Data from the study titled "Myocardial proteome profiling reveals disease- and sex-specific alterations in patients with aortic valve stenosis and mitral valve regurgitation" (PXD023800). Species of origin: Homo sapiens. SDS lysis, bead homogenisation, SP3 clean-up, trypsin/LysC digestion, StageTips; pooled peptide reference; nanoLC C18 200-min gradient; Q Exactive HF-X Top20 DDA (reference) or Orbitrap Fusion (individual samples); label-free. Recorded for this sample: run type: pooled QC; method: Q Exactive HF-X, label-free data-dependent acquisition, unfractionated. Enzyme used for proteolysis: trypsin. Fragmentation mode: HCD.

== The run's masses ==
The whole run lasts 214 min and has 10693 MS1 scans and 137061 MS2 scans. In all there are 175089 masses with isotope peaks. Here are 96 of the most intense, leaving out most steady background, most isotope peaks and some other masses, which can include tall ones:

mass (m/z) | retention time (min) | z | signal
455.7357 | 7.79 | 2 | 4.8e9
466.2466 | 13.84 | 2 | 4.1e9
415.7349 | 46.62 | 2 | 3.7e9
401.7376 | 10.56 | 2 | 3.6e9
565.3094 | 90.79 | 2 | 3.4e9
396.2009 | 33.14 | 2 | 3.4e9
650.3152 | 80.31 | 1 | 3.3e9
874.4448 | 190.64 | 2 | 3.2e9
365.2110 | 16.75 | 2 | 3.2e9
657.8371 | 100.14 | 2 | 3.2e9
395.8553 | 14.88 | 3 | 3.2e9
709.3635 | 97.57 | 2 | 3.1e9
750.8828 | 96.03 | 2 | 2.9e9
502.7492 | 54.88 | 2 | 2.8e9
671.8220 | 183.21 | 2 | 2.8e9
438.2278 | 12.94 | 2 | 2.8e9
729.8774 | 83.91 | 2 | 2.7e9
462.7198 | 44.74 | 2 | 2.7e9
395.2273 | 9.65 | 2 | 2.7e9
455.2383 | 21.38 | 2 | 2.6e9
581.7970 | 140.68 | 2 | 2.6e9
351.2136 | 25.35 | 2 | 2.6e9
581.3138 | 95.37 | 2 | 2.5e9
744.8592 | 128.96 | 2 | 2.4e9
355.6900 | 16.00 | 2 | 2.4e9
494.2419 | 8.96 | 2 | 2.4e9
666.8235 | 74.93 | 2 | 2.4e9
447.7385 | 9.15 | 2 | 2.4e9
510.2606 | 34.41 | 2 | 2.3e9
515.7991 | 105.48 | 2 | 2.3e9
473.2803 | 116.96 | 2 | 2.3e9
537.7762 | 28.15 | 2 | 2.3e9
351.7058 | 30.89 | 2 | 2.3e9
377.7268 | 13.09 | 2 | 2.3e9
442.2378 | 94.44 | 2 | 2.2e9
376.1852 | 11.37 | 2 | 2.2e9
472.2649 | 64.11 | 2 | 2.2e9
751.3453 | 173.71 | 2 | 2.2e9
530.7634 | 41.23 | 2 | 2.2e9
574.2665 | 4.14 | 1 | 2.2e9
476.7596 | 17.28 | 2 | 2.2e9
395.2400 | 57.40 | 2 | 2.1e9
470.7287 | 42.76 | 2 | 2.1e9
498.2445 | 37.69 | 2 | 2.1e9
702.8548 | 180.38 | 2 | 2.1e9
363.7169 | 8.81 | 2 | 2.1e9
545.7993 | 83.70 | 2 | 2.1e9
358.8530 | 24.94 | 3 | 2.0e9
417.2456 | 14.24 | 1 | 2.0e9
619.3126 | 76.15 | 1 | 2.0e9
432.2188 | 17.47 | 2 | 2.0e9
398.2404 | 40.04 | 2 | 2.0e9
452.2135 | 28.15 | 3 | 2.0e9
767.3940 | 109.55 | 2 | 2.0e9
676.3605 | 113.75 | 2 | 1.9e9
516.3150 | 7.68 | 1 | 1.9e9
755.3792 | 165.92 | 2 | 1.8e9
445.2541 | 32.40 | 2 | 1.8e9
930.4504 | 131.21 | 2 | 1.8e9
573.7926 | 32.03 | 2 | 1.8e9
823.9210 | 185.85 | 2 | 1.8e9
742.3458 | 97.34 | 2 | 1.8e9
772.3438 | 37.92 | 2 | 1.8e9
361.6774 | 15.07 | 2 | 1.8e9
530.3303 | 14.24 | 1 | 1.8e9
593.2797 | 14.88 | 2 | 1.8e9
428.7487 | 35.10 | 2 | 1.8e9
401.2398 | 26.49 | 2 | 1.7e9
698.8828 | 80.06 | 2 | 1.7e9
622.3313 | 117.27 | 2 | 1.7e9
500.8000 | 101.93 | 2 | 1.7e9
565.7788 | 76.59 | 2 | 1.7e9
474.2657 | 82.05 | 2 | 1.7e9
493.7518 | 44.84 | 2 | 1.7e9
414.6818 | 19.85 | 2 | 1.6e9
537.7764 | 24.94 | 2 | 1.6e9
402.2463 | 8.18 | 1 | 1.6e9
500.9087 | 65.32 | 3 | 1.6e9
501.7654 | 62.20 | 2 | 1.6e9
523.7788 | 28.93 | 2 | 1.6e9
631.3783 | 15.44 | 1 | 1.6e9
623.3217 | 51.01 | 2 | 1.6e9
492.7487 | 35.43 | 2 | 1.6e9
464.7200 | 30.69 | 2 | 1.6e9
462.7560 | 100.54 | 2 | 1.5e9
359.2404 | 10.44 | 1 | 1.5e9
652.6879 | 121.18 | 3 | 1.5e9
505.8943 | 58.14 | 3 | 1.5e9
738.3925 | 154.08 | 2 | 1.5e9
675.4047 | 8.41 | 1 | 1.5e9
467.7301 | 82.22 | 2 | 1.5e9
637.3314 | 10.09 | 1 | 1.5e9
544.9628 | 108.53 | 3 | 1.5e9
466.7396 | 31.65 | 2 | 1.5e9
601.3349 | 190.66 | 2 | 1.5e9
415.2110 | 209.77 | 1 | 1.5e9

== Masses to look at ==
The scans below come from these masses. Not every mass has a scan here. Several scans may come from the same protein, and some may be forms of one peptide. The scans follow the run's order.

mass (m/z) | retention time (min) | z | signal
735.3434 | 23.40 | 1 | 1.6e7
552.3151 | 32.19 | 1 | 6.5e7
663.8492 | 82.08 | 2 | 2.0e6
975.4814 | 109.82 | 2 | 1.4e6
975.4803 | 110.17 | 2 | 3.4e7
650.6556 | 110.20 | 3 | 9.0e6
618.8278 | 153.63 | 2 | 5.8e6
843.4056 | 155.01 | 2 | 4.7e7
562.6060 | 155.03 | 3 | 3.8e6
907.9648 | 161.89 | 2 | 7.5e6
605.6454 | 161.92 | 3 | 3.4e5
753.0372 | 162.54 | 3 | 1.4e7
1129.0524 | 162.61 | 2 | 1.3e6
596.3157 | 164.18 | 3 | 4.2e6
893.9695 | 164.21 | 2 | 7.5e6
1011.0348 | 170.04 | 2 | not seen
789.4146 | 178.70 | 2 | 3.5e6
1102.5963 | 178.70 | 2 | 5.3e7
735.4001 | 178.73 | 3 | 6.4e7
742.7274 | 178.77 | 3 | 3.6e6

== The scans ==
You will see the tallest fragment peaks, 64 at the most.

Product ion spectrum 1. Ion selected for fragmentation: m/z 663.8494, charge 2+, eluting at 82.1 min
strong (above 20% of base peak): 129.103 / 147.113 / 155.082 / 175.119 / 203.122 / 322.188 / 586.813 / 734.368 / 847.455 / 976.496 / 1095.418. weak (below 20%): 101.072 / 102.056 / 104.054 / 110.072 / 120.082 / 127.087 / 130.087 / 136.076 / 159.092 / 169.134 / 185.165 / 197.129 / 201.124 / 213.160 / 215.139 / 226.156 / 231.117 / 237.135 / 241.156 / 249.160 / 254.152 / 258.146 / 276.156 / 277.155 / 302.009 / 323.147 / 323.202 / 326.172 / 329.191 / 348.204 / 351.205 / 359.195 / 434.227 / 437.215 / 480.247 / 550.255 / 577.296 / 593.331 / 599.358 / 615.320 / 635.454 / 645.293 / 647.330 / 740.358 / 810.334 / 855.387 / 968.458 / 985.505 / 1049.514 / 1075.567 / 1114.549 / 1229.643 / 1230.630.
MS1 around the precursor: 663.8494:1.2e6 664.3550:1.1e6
Marked peaks: y1 +K (147.11) | y2 +E (276.16) | y4 +SA (434.23) | y7 +SNV (734.37) | y8 +I (847.46) | y9 +E (976.50) | y10 +V (1075.57) | y11^2 +P (586.81) | y12 +G (1229.64) | y12^2 (615.32) | b2 +PG (155.08) | b4 +PV (351.21) | b5 +E (480.25) | b6 +I (593.33) | y1-18 (129.10) | y1-17 (130.09) | y2-18 (258.15) | a2 (127.09) | GPV internal (254.15) | PVE internal (326.17) | immonium E (102.06)
Plausible peptides:
  PGPVEISNVSAEK (99%)
Protein: Titin (TTN, Q8WZ42)

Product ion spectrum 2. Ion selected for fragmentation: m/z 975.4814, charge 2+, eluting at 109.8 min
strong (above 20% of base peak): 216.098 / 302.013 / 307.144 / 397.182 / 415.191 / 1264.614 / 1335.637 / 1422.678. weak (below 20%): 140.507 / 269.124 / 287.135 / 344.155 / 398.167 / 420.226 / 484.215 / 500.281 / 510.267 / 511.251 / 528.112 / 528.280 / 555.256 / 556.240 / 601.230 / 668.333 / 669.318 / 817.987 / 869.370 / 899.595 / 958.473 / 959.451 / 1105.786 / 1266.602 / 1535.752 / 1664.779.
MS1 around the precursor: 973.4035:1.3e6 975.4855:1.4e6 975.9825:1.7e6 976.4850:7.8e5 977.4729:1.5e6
Marked peaks: y2 +C[Carbamidomethyl]K (307.14) | y3 +I (420.23) | y11 (1264.61) | y12 +A (1335.64) | y12^2 (668.33) | y13 +S (1422.68) | y14 +I (1535.75) | b2 +NT (216.10) | b3 +A (287.14) | b4 +G (344.16) | b5 +A (415.19) | b6 +I (528.28) | b3-18 (269.12) | b5-18 (397.18) | b5-17 (398.17) | b6-18 (510.27) | b6-17 (511.25) | b8-17 (669.32) | a6 (500.28)
Plausible peptides:
  NTAGAISAPSESTETIIC[Carbamidomethyl]K (99%)
Protein: Titin (TTN, Q8WZ42)

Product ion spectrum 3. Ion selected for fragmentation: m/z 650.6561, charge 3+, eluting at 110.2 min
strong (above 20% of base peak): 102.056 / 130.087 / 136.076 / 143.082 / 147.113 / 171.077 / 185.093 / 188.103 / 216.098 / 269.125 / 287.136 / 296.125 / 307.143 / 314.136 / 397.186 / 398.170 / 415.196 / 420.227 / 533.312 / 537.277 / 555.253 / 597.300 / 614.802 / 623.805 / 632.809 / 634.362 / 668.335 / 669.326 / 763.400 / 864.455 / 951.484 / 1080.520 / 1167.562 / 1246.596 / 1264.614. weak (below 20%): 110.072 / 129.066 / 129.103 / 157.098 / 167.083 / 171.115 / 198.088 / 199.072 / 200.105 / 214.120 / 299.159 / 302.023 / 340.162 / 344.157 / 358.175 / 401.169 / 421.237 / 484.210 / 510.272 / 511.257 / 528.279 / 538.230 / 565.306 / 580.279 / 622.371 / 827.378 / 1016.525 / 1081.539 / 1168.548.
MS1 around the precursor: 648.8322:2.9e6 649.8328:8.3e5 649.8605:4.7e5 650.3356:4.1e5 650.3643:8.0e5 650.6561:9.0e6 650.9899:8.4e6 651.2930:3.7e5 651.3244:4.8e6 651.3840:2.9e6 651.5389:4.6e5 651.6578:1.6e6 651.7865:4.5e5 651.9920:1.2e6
The same neutral mass as scan 2, in a different charge state and at about the same time. Shared peaks include scan 2's b3, b4, b5, b6, y2, y3, y11 and y12^2.
Marked peaks: y1 +K (147.11) | y2 +C[Carbamidomethyl] (307.14) | y3 +I (420.23) | y4 +I (533.31) | y5 +T (634.36) | y6 +E (763.40) | y7 +T (864.46) | y8 +S (951.48) | y9 +E (1080.52) | y10 +S (1167.56) | y11 +P (1264.61) | y11^2 (632.81) | y12^2 +A (668.34) | b2 +NT (216.10) | b3 +A (287.14) | b4 +G (344.16) | b5 +A (415.20) | b6 +I (528.28) | y1-18 (129.10) | y1-17 (130.09) | y11-18 (1246.60) | y11-18^2 (623.81) | b2-18 (198.09) | b2-17 (199.07) | b3-18 (269.13) | b5-18 (397.19) | b5-17 (398.17) | b6-18 (510.27) | b6-17 (511.26) | b7-18 (597.30) | b8-17 (669.33) | a2 (188.10) | AG internal (129.07) | PS-28 internal (157.10) | PS-18 internal (167.08) | PS internal (185.09) | AGA internal (200.11) | PSE-18 internal (296.13) | PSE internal (314.14) | PSES internal (401.17) | immonium E (102.06)
Plausible peptides:
  NTAGAISAPSESTETIIC[Carbamidomethyl]K (99%)
Protein: Titin (TTN, Q8WZ42)

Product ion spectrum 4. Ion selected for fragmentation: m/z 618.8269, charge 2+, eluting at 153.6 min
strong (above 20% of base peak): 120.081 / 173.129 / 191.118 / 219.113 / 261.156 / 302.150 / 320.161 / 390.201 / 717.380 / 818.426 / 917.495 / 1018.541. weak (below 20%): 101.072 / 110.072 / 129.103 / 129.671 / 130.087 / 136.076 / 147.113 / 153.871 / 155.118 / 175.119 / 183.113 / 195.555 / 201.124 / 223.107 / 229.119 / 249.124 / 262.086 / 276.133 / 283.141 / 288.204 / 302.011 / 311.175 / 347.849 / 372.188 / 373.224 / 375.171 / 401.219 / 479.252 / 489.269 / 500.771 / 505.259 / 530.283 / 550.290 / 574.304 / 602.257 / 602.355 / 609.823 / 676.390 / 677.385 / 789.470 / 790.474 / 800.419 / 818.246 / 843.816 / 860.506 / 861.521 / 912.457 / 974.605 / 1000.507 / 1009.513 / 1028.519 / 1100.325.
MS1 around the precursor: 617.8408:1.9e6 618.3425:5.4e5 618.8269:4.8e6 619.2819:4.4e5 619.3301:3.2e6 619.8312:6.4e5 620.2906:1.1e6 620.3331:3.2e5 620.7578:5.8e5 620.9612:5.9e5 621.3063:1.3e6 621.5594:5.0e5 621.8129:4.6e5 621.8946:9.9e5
Marked peaks: y1 +K (147.11) | y3 +GG (261.16) | y4 +E (390.20) | y5 +V (489.27) | y6 +L (602.36) | y7 +D (717.38) | y8 +T (818.43) | y9 +V (917.50) | y10 +T (1018.54) | b2 +AF (219.11) | b3 +T (320.16) | y1-18 (129.10) | y1-17 (130.09) | y4-18 (372.19) | y8-18 (800.42) | y10-18^2 (500.77) | y11-18^2 (574.30) | b3-18 (302.15) | b4-18 (401.22) | a2 (191.12) | precursor-18^2 (609.82) | TV-28 internal (173.13) | TV-18 internal (183.11) | TV internal (201.12) | DL internal (229.12) | FT internal (249.12) | immonium F (120.08)
Plausible peptides:
  AFTVTDLVEGGK (99%)
Protein: Titin (TTN, Q8WZ42)

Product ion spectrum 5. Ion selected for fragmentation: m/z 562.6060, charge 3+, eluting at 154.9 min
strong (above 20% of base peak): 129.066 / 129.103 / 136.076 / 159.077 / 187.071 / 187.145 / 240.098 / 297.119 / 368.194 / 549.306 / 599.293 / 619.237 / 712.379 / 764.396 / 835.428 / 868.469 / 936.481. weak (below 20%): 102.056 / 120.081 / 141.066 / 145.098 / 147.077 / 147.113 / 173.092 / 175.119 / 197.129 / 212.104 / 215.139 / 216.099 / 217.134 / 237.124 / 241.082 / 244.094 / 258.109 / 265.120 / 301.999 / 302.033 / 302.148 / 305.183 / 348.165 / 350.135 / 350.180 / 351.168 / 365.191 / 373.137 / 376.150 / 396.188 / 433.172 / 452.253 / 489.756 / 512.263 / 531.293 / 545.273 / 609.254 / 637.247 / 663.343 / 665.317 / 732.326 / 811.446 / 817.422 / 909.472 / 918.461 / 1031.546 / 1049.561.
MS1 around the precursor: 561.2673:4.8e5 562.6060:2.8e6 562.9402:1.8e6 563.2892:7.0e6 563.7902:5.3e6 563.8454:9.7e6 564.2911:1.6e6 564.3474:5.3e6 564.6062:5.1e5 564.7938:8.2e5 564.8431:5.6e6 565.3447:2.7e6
Marked peaks: y1 +K (147.11) | y3 +GT (305.18) | y4 +F (452.25) | y5 +P (549.31) | y6 +N (663.34) | y7 +T (764.40) | y8 +A (835.43) | y9 +T (936.48) | y10 +I (1049.56) | b2 +DA (187.07) | b3 +G (244.09) | b4 +E (373.14) | b6 +YT (637.25) | y1-18 (129.10) | y5-18 (531.29) | y8-18 (817.42) | y9-18 (918.46) | y10-18 (1031.55) | b6-18 (619.24) | b7-18 (732.33) | a2 (159.08) | a3 (216.10) | a6 (609.25) | AG internal (129.07) | TA-28 internal (145.10) | TA internal (173.09) | TI-28 internal (187.15) | TI-18 internal (197.13) | NP internal (212.10) | TI internal (215.14) | YT-28 internal (237.12) | AGE-18 internal (240.10) | AGE internal (258.11) | YT internal (265.12) | PFG internal (302.15) | GEY internal (350.14) | immonium E (102.06) | immonium F (120.08) | immonium Y (136.08)
Plausible peptides:
  DAGEYTITATNPFGTK (99%)
Protein: Titin (TTN, Q8WZ42)

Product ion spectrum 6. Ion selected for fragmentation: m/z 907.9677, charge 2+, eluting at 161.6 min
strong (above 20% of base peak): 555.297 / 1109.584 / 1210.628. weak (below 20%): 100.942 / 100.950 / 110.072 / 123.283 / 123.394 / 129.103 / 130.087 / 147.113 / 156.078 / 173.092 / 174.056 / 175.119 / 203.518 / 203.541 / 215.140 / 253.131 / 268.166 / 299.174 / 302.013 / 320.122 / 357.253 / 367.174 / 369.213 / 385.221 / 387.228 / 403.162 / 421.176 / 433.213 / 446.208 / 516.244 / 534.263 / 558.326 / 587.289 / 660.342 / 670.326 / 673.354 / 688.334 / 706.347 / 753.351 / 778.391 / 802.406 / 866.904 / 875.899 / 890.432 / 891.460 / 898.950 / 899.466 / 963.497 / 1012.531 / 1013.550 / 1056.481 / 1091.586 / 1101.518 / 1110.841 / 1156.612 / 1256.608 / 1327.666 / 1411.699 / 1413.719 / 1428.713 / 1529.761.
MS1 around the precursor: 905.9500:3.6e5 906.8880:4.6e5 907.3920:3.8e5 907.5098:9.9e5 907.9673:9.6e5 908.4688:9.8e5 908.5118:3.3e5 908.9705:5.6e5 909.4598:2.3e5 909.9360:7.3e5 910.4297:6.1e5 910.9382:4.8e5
Marked peaks: y1 +K (147.11) | y3 +PI (357.25) | y6 +GGS (558.33) | y7 +D (673.35) | y8 +E (802.41) | y10 +PL (1012.53) | y11 +P (1109.58) | y11^2 (555.30) | y12 +T (1210.63) | y13 +W[Dioxidation] (1428.71) | y14 +T (1529.76) | b2 +AT (173.09) | b4 +LT (387.23) | b6 +W[Dioxidation]T (706.35) | b9 +PPL (1013.55) | y1-18 (129.10) | y1-17 (130.09) | y11-18 (1091.59) | y13-17 (1411.70) | b3-18 (268.17) | b4-18 (369.21) | b5-18 (587.29) | b6-18 (688.33) | precursor-18^2 (898.95) | precursor-17^2 (899.47) | TL internal (215.14) | TW[Dioxidation]T-18 internal (403.16) | TW[Dioxidation]T internal (421.18) | LTW[Dioxidation] internal (433.21)
Plausible peptides:
  ATLTW[Dioxidation]TPPLEDGGSPIK (90%)
Protein: Titin (TTN, Q8WZ42)

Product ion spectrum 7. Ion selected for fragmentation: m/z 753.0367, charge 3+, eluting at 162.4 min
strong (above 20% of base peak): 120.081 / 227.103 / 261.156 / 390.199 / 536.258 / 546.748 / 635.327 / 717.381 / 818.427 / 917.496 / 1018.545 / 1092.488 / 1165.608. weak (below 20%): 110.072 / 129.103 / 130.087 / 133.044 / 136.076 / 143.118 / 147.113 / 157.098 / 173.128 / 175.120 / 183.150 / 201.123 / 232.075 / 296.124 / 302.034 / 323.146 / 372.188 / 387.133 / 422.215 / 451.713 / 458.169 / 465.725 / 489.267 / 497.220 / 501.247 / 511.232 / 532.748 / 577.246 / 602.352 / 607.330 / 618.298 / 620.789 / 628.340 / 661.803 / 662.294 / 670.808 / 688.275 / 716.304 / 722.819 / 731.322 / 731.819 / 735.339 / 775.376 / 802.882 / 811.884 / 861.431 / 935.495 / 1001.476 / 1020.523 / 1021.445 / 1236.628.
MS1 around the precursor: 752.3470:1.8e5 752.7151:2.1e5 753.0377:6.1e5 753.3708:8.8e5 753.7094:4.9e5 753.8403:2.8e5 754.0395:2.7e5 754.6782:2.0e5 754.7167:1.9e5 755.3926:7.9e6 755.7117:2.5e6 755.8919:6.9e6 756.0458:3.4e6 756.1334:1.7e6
Relative to scan 4, the neutral mass is about 1020.45 Da heavier. Shared peaks include that scan's y3, y4, y5, y6, y7, y8, y9 and y10.
Marked peaks: y1 +K (147.11) | y3 +GG (261.16) | y4 +E (390.20) | y5 +V (489.27) | y6 +L (602.35) | y7 +D (717.38) | y8 +T (818.43) | y9 +V (917.50) | y10 +T (1018.55) | y11 +F (1165.61) | y15^2 (811.88) | b3 +ANH (323.15) | b4 +V (422.22) | b5 +N (536.26) | b6 +V (635.33) | b9 +PEC[Carbamidomethyl] (1021.45) | b9^2 (511.23) | b10 +A (1092.49) | b10^2 (546.75) | b12^2 +FT (670.81) | y1-18 (129.10) | y1-17 (130.09) | y4-18 (372.19) | y15-18^2 (802.88) | b6-17 (618.30) | b12-18^2 (661.80) | b12-17^2 (662.29) | a6 (607.33) | TV-28 internal (173.13) | TV internal (201.12) | PE internal (227.10) | C[Carbamidomethyl]A internal (232.08) | PEC[Carbamidomethyl] internal (387.13) | PEC[Carbamidomethyl]A internal (458.17) | immonium H (110.07) | immonium F (120.08) | immonium C(cam) (133.04)
Plausible peptides:
  ANHVNVPEC[Carbamidomethyl]AFTVTDLVEGGK (99%)
Protein: Titin (TTN, Q8WZ42)

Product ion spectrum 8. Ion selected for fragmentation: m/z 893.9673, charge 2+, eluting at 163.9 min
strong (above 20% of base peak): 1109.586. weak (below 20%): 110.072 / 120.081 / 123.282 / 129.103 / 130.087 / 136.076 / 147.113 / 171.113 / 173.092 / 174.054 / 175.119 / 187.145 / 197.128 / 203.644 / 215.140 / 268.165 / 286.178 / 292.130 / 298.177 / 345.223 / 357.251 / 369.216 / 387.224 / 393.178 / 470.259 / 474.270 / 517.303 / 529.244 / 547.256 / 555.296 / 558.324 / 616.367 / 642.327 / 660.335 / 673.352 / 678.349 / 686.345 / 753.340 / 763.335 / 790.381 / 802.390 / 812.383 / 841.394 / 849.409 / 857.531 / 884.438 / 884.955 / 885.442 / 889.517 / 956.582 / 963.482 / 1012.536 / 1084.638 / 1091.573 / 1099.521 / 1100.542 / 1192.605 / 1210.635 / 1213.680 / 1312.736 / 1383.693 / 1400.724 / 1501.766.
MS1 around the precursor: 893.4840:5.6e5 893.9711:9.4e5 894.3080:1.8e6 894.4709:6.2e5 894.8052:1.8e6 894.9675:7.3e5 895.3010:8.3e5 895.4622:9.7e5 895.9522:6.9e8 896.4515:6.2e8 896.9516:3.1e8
Relative to scan 6, the neutral mass is about 28.00 Da lighter. The peaks in common include that scan's y3, y6, y7, y8, y10, y11, y11^2 and y12. Shifted by that mass: scan 6's b6 to 678.35, y13 to 1400.72, y14 to 1501.77.
Marked peaks: y1 +K (147.11) | y3 +PI (357.25) | y6 +GGS (558.32) | y7 +D (673.35) | y8 +E (802.39) | y10 +PL (1012.54) | y11 +P (1109.59) | y11^2 (555.30) | y12 +T (1210.64) | y13 +W[Trp->Kynurenin] (1400.72) | y14 +T (1501.77) | b2 +AT (173.09) | b3 +L (286.18) | b4 +T (387.22) | b6 +W[Trp->Kynurenin]T (678.35) | y1-18 (129.10) | y1-17 (130.09) | y11-18 (1091.57) | y13-17 (1383.69) | b3-18 (268.17) | b4-18 (369.22) | b6-18 (660.34) | precursor-18^2 (884.96) | precursor-17^2 (885.44) | TL-28 internal (187.15) | TL-18 internal (197.13) | TL internal (215.14) | TW[Trp->Kynurenin] internal (292.13) | SPI internal (298.18) | TW[Trp->Kynurenin]T internal (393.18)
Plausible peptides:
  ATLTW[Trp->Kynurenin]TPPLEDGGSPIK (90%)
Protein: Titin (TTN, Q8WZ42)

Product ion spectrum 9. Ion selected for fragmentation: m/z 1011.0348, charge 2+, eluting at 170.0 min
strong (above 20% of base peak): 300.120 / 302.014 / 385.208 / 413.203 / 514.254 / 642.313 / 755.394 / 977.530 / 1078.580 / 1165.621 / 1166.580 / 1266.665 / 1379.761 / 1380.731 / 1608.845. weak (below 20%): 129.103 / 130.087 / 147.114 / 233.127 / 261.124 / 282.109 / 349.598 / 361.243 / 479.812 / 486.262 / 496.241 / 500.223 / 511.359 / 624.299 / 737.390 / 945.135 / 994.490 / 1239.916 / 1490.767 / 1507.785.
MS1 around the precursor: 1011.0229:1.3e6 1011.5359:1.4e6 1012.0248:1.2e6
Marked peaks: y1 +K (147.11) | y3 +TI (361.24) | y9 (977.53) | y10 +T (1078.58) | y11 +S (1165.62) | y12 +T (1266.67) | y13 +I (1379.76) | y14 +Q (1507.79) | y15 +T (1608.85) | b3 +PSD (300.12) | b4 +I (413.20) | b5 +T (514.25) | b6 +Q (642.31) | b7 +I (755.39) | y1-18 (129.10) | y1-17 (130.09) | y14-17 (1490.77) | b3-18 (282.11) | b5-18 (496.24) | b6-18 (624.30) | b7-18 (737.39) | a4 (385.21)
Plausible peptides:
  PSDITQITSTPTSSMLTIK (90%)
Protein: Titin (TTN, Q8WZ42)

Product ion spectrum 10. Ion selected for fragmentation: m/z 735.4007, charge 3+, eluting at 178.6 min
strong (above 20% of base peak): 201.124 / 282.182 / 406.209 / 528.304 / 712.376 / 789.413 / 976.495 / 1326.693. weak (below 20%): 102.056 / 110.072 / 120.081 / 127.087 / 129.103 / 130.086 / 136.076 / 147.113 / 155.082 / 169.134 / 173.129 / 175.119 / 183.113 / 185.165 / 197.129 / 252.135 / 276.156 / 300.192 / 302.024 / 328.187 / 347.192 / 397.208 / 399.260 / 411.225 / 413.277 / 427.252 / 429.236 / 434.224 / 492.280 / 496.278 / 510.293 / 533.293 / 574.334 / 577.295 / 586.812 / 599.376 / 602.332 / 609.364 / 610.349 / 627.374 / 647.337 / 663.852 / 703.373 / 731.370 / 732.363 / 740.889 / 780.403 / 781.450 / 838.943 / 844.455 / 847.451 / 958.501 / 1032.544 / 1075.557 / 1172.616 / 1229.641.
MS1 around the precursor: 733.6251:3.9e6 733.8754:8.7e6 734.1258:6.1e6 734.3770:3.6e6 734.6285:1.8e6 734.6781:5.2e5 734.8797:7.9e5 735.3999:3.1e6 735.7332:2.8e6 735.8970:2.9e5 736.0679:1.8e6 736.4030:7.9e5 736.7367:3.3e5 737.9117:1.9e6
Against scan 1, the neutral mass is about 877.50 Da heavier. Recurring here: scan 1's y1, y2, y4, y8, y9, y10, y11^2 and y12.
Marked peaks: y1 +K (147.11) | y2 +E (276.16) | y3 +A (347.19) | y4 +S (434.22) | y5 +V (533.29) | y6 +N (647.34) | y8 +IS (847.45) | y9 +E (976.50) | y10 +V (1075.56) | y11 +P (1172.62) | y11^2 (586.81) | y12 +G (1229.64) | y13 +P (1326.69) | y13^2 (663.85) | y14^2 +P (712.38) | y15^2 +G (740.89) | y16^2 +P (789.41) | y17^2 +V (838.94) | b2 +VT (201.12) | b3 +V (300.19) | b4 +L (413.28) | b5 +D (528.30) | b6 +V (627.37) | b8 +PG (781.45) | y1-18 (129.10) | y1-17 (130.09) | y14-18^2 (703.37) | y16-18^2 (780.40) | b2-18 (183.11) | b3-18 (282.18) | b5-18 (510.29) | b6-18 (609.36) | a2 (173.13) | a6 (599.38) | PG-28 internal (127.09) | PG internal (155.08) | VP-28 internal (169.13) | VP internal (197.13) | PGP internal (252.14) | VLD internal (328.19) | PGPPG internal (406.21) | TVLD internal (429.24) | PPGPVE internal (577.30) | immonium E (102.06)
Plausible peptides:
  VTVLDVPGPPGPVEISNVSAEK (99%)
Protein: Titin (TTN, Q8WZ42)

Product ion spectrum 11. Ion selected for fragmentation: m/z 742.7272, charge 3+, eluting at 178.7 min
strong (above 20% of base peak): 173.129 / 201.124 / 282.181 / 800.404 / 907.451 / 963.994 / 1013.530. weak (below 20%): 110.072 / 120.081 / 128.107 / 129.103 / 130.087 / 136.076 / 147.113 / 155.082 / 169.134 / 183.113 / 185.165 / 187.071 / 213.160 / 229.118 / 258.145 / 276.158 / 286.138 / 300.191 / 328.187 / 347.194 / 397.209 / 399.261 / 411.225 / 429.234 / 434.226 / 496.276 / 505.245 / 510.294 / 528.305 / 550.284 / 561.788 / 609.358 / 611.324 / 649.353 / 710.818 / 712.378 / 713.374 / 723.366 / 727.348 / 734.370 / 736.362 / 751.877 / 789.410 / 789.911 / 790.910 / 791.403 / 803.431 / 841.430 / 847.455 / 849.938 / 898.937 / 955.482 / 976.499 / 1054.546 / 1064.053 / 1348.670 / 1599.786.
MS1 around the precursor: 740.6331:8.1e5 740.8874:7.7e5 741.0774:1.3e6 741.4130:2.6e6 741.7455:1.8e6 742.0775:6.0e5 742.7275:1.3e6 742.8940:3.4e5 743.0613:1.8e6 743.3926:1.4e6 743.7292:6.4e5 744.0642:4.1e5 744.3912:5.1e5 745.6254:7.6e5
Marked peaks: none made
Plausible peptides: no peptide assigned

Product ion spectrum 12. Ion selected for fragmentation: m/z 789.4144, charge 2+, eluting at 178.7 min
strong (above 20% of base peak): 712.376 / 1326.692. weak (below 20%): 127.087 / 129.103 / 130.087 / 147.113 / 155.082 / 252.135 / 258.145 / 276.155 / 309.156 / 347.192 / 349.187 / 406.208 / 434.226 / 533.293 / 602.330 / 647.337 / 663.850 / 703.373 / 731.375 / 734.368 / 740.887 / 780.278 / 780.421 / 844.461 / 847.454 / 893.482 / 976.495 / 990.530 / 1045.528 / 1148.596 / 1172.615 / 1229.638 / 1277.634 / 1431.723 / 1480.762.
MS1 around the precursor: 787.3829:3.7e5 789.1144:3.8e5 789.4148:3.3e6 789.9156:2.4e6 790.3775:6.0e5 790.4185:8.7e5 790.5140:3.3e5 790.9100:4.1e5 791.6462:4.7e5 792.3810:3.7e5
Compared with scan 1, the neutral mass is about 251.13 Da heavier. Recurring here: that scan's b2, y1, y2, y4, y7, y8, y9 and y12. Shifted by that mass, divided by the ion's charge: that scan's b4 to 602.33 (b7 here), b5 to 731.38 (b8 here), b6 to 844.46 (b9 here), y10 to 1326.69 (y13 here), y11^2 to 712.38 (y14^2 here).
Marked peaks: y1 +K (147.11) | y2 +E (276.16) | y3 +A (347.19) | y4 +S (434.23) | y5 +V (533.29) | y6 +N (647.34) | y7 +S (734.37) | y8 +I (847.45) | y9 +E (976.50) | y11 +PV (1172.62) | y12 +G (1229.64) | y13 +P (1326.69) | y13^2 (663.85) | y14^2 +P (712.38) | y15 +G (1480.76) | y15^2 (740.89) | b2 +PG (155.08) | b3 +P (252.14) | b4 +P (349.19) | b5 +G (406.21) | b7 +PV (602.33) | b8 +E (731.38) | b9 +I (844.46) | b11 +SN (1045.53) | b15 (1431.72) | y1-18 (129.10) | y1-17 (130.09) | y2-18 (258.15) | y14-18^2 (703.37) | a2 (127.09) | GPPG internal (309.16)
Plausible peptides:
  PGPPGPVEISNVSAEK (99%)
Protein: Titin (TTN, Q8WZ42)

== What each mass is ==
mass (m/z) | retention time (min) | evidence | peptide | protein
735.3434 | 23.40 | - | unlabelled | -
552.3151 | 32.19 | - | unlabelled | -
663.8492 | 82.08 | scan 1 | PGPVEISNVSAEK | TTN
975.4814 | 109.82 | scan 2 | NTAGAISAPSESTETIIC[Carbamidomethyl]K | TTN
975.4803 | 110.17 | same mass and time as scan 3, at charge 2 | NTAGAISAPSESTETIIC[Carbamidomethyl]K | TTN
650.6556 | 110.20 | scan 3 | NTAGAISAPSESTETIIC[Carbamidomethyl]K | TTN
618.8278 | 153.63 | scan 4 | AFTVTDLVEGGK | TTN
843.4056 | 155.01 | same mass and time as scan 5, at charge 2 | DAGEYTITATNPFGTK | TTN
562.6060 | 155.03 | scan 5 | DAGEYTITATNPFGTK | TTN
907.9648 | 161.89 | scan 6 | ATLTW[Dioxidation]TPPLEDGGSPIK | TTN
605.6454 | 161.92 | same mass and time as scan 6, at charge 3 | ATLTW[Dioxidation]TPPLEDGGSPIK | TTN
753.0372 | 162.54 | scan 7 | ANHVNVPEC[Carbamidomethyl]AFTVTDLVEGGK | TTN
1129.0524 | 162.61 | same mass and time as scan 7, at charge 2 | ANHVNVPEC[Carbamidomethyl]AFTVTDLVEGGK | TTN
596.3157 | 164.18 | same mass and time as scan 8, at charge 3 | ATLTW[Trp->Kynurenin]TPPLEDGGSPIK | TTN
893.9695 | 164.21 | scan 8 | ATLTW[Trp->Kynurenin]TPPLEDGGSPIK | TTN
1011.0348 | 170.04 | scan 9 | PSDITQITSTPTSSMLTIK | TTN
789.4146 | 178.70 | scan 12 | PGPPGPVEISNVSAEK | TTN
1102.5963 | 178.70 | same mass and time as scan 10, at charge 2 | VTVLDVPGPPGPVEISNVSAEK | TTN
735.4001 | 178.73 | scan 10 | VTVLDVPGPPGPVEISNVSAEK | TTN
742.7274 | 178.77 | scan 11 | unlabelled | -

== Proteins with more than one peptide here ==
- Scans 1, 2, 3, 4, 5, 6, 7, 8, 9, 10 and 12: 9 peptides of Titin (TTN, Q8WZ42). These scans cover residues 21250-21270, 21279-21297, 21349-21367, 21373-21388 and 21394-21432 of its 34350 residues.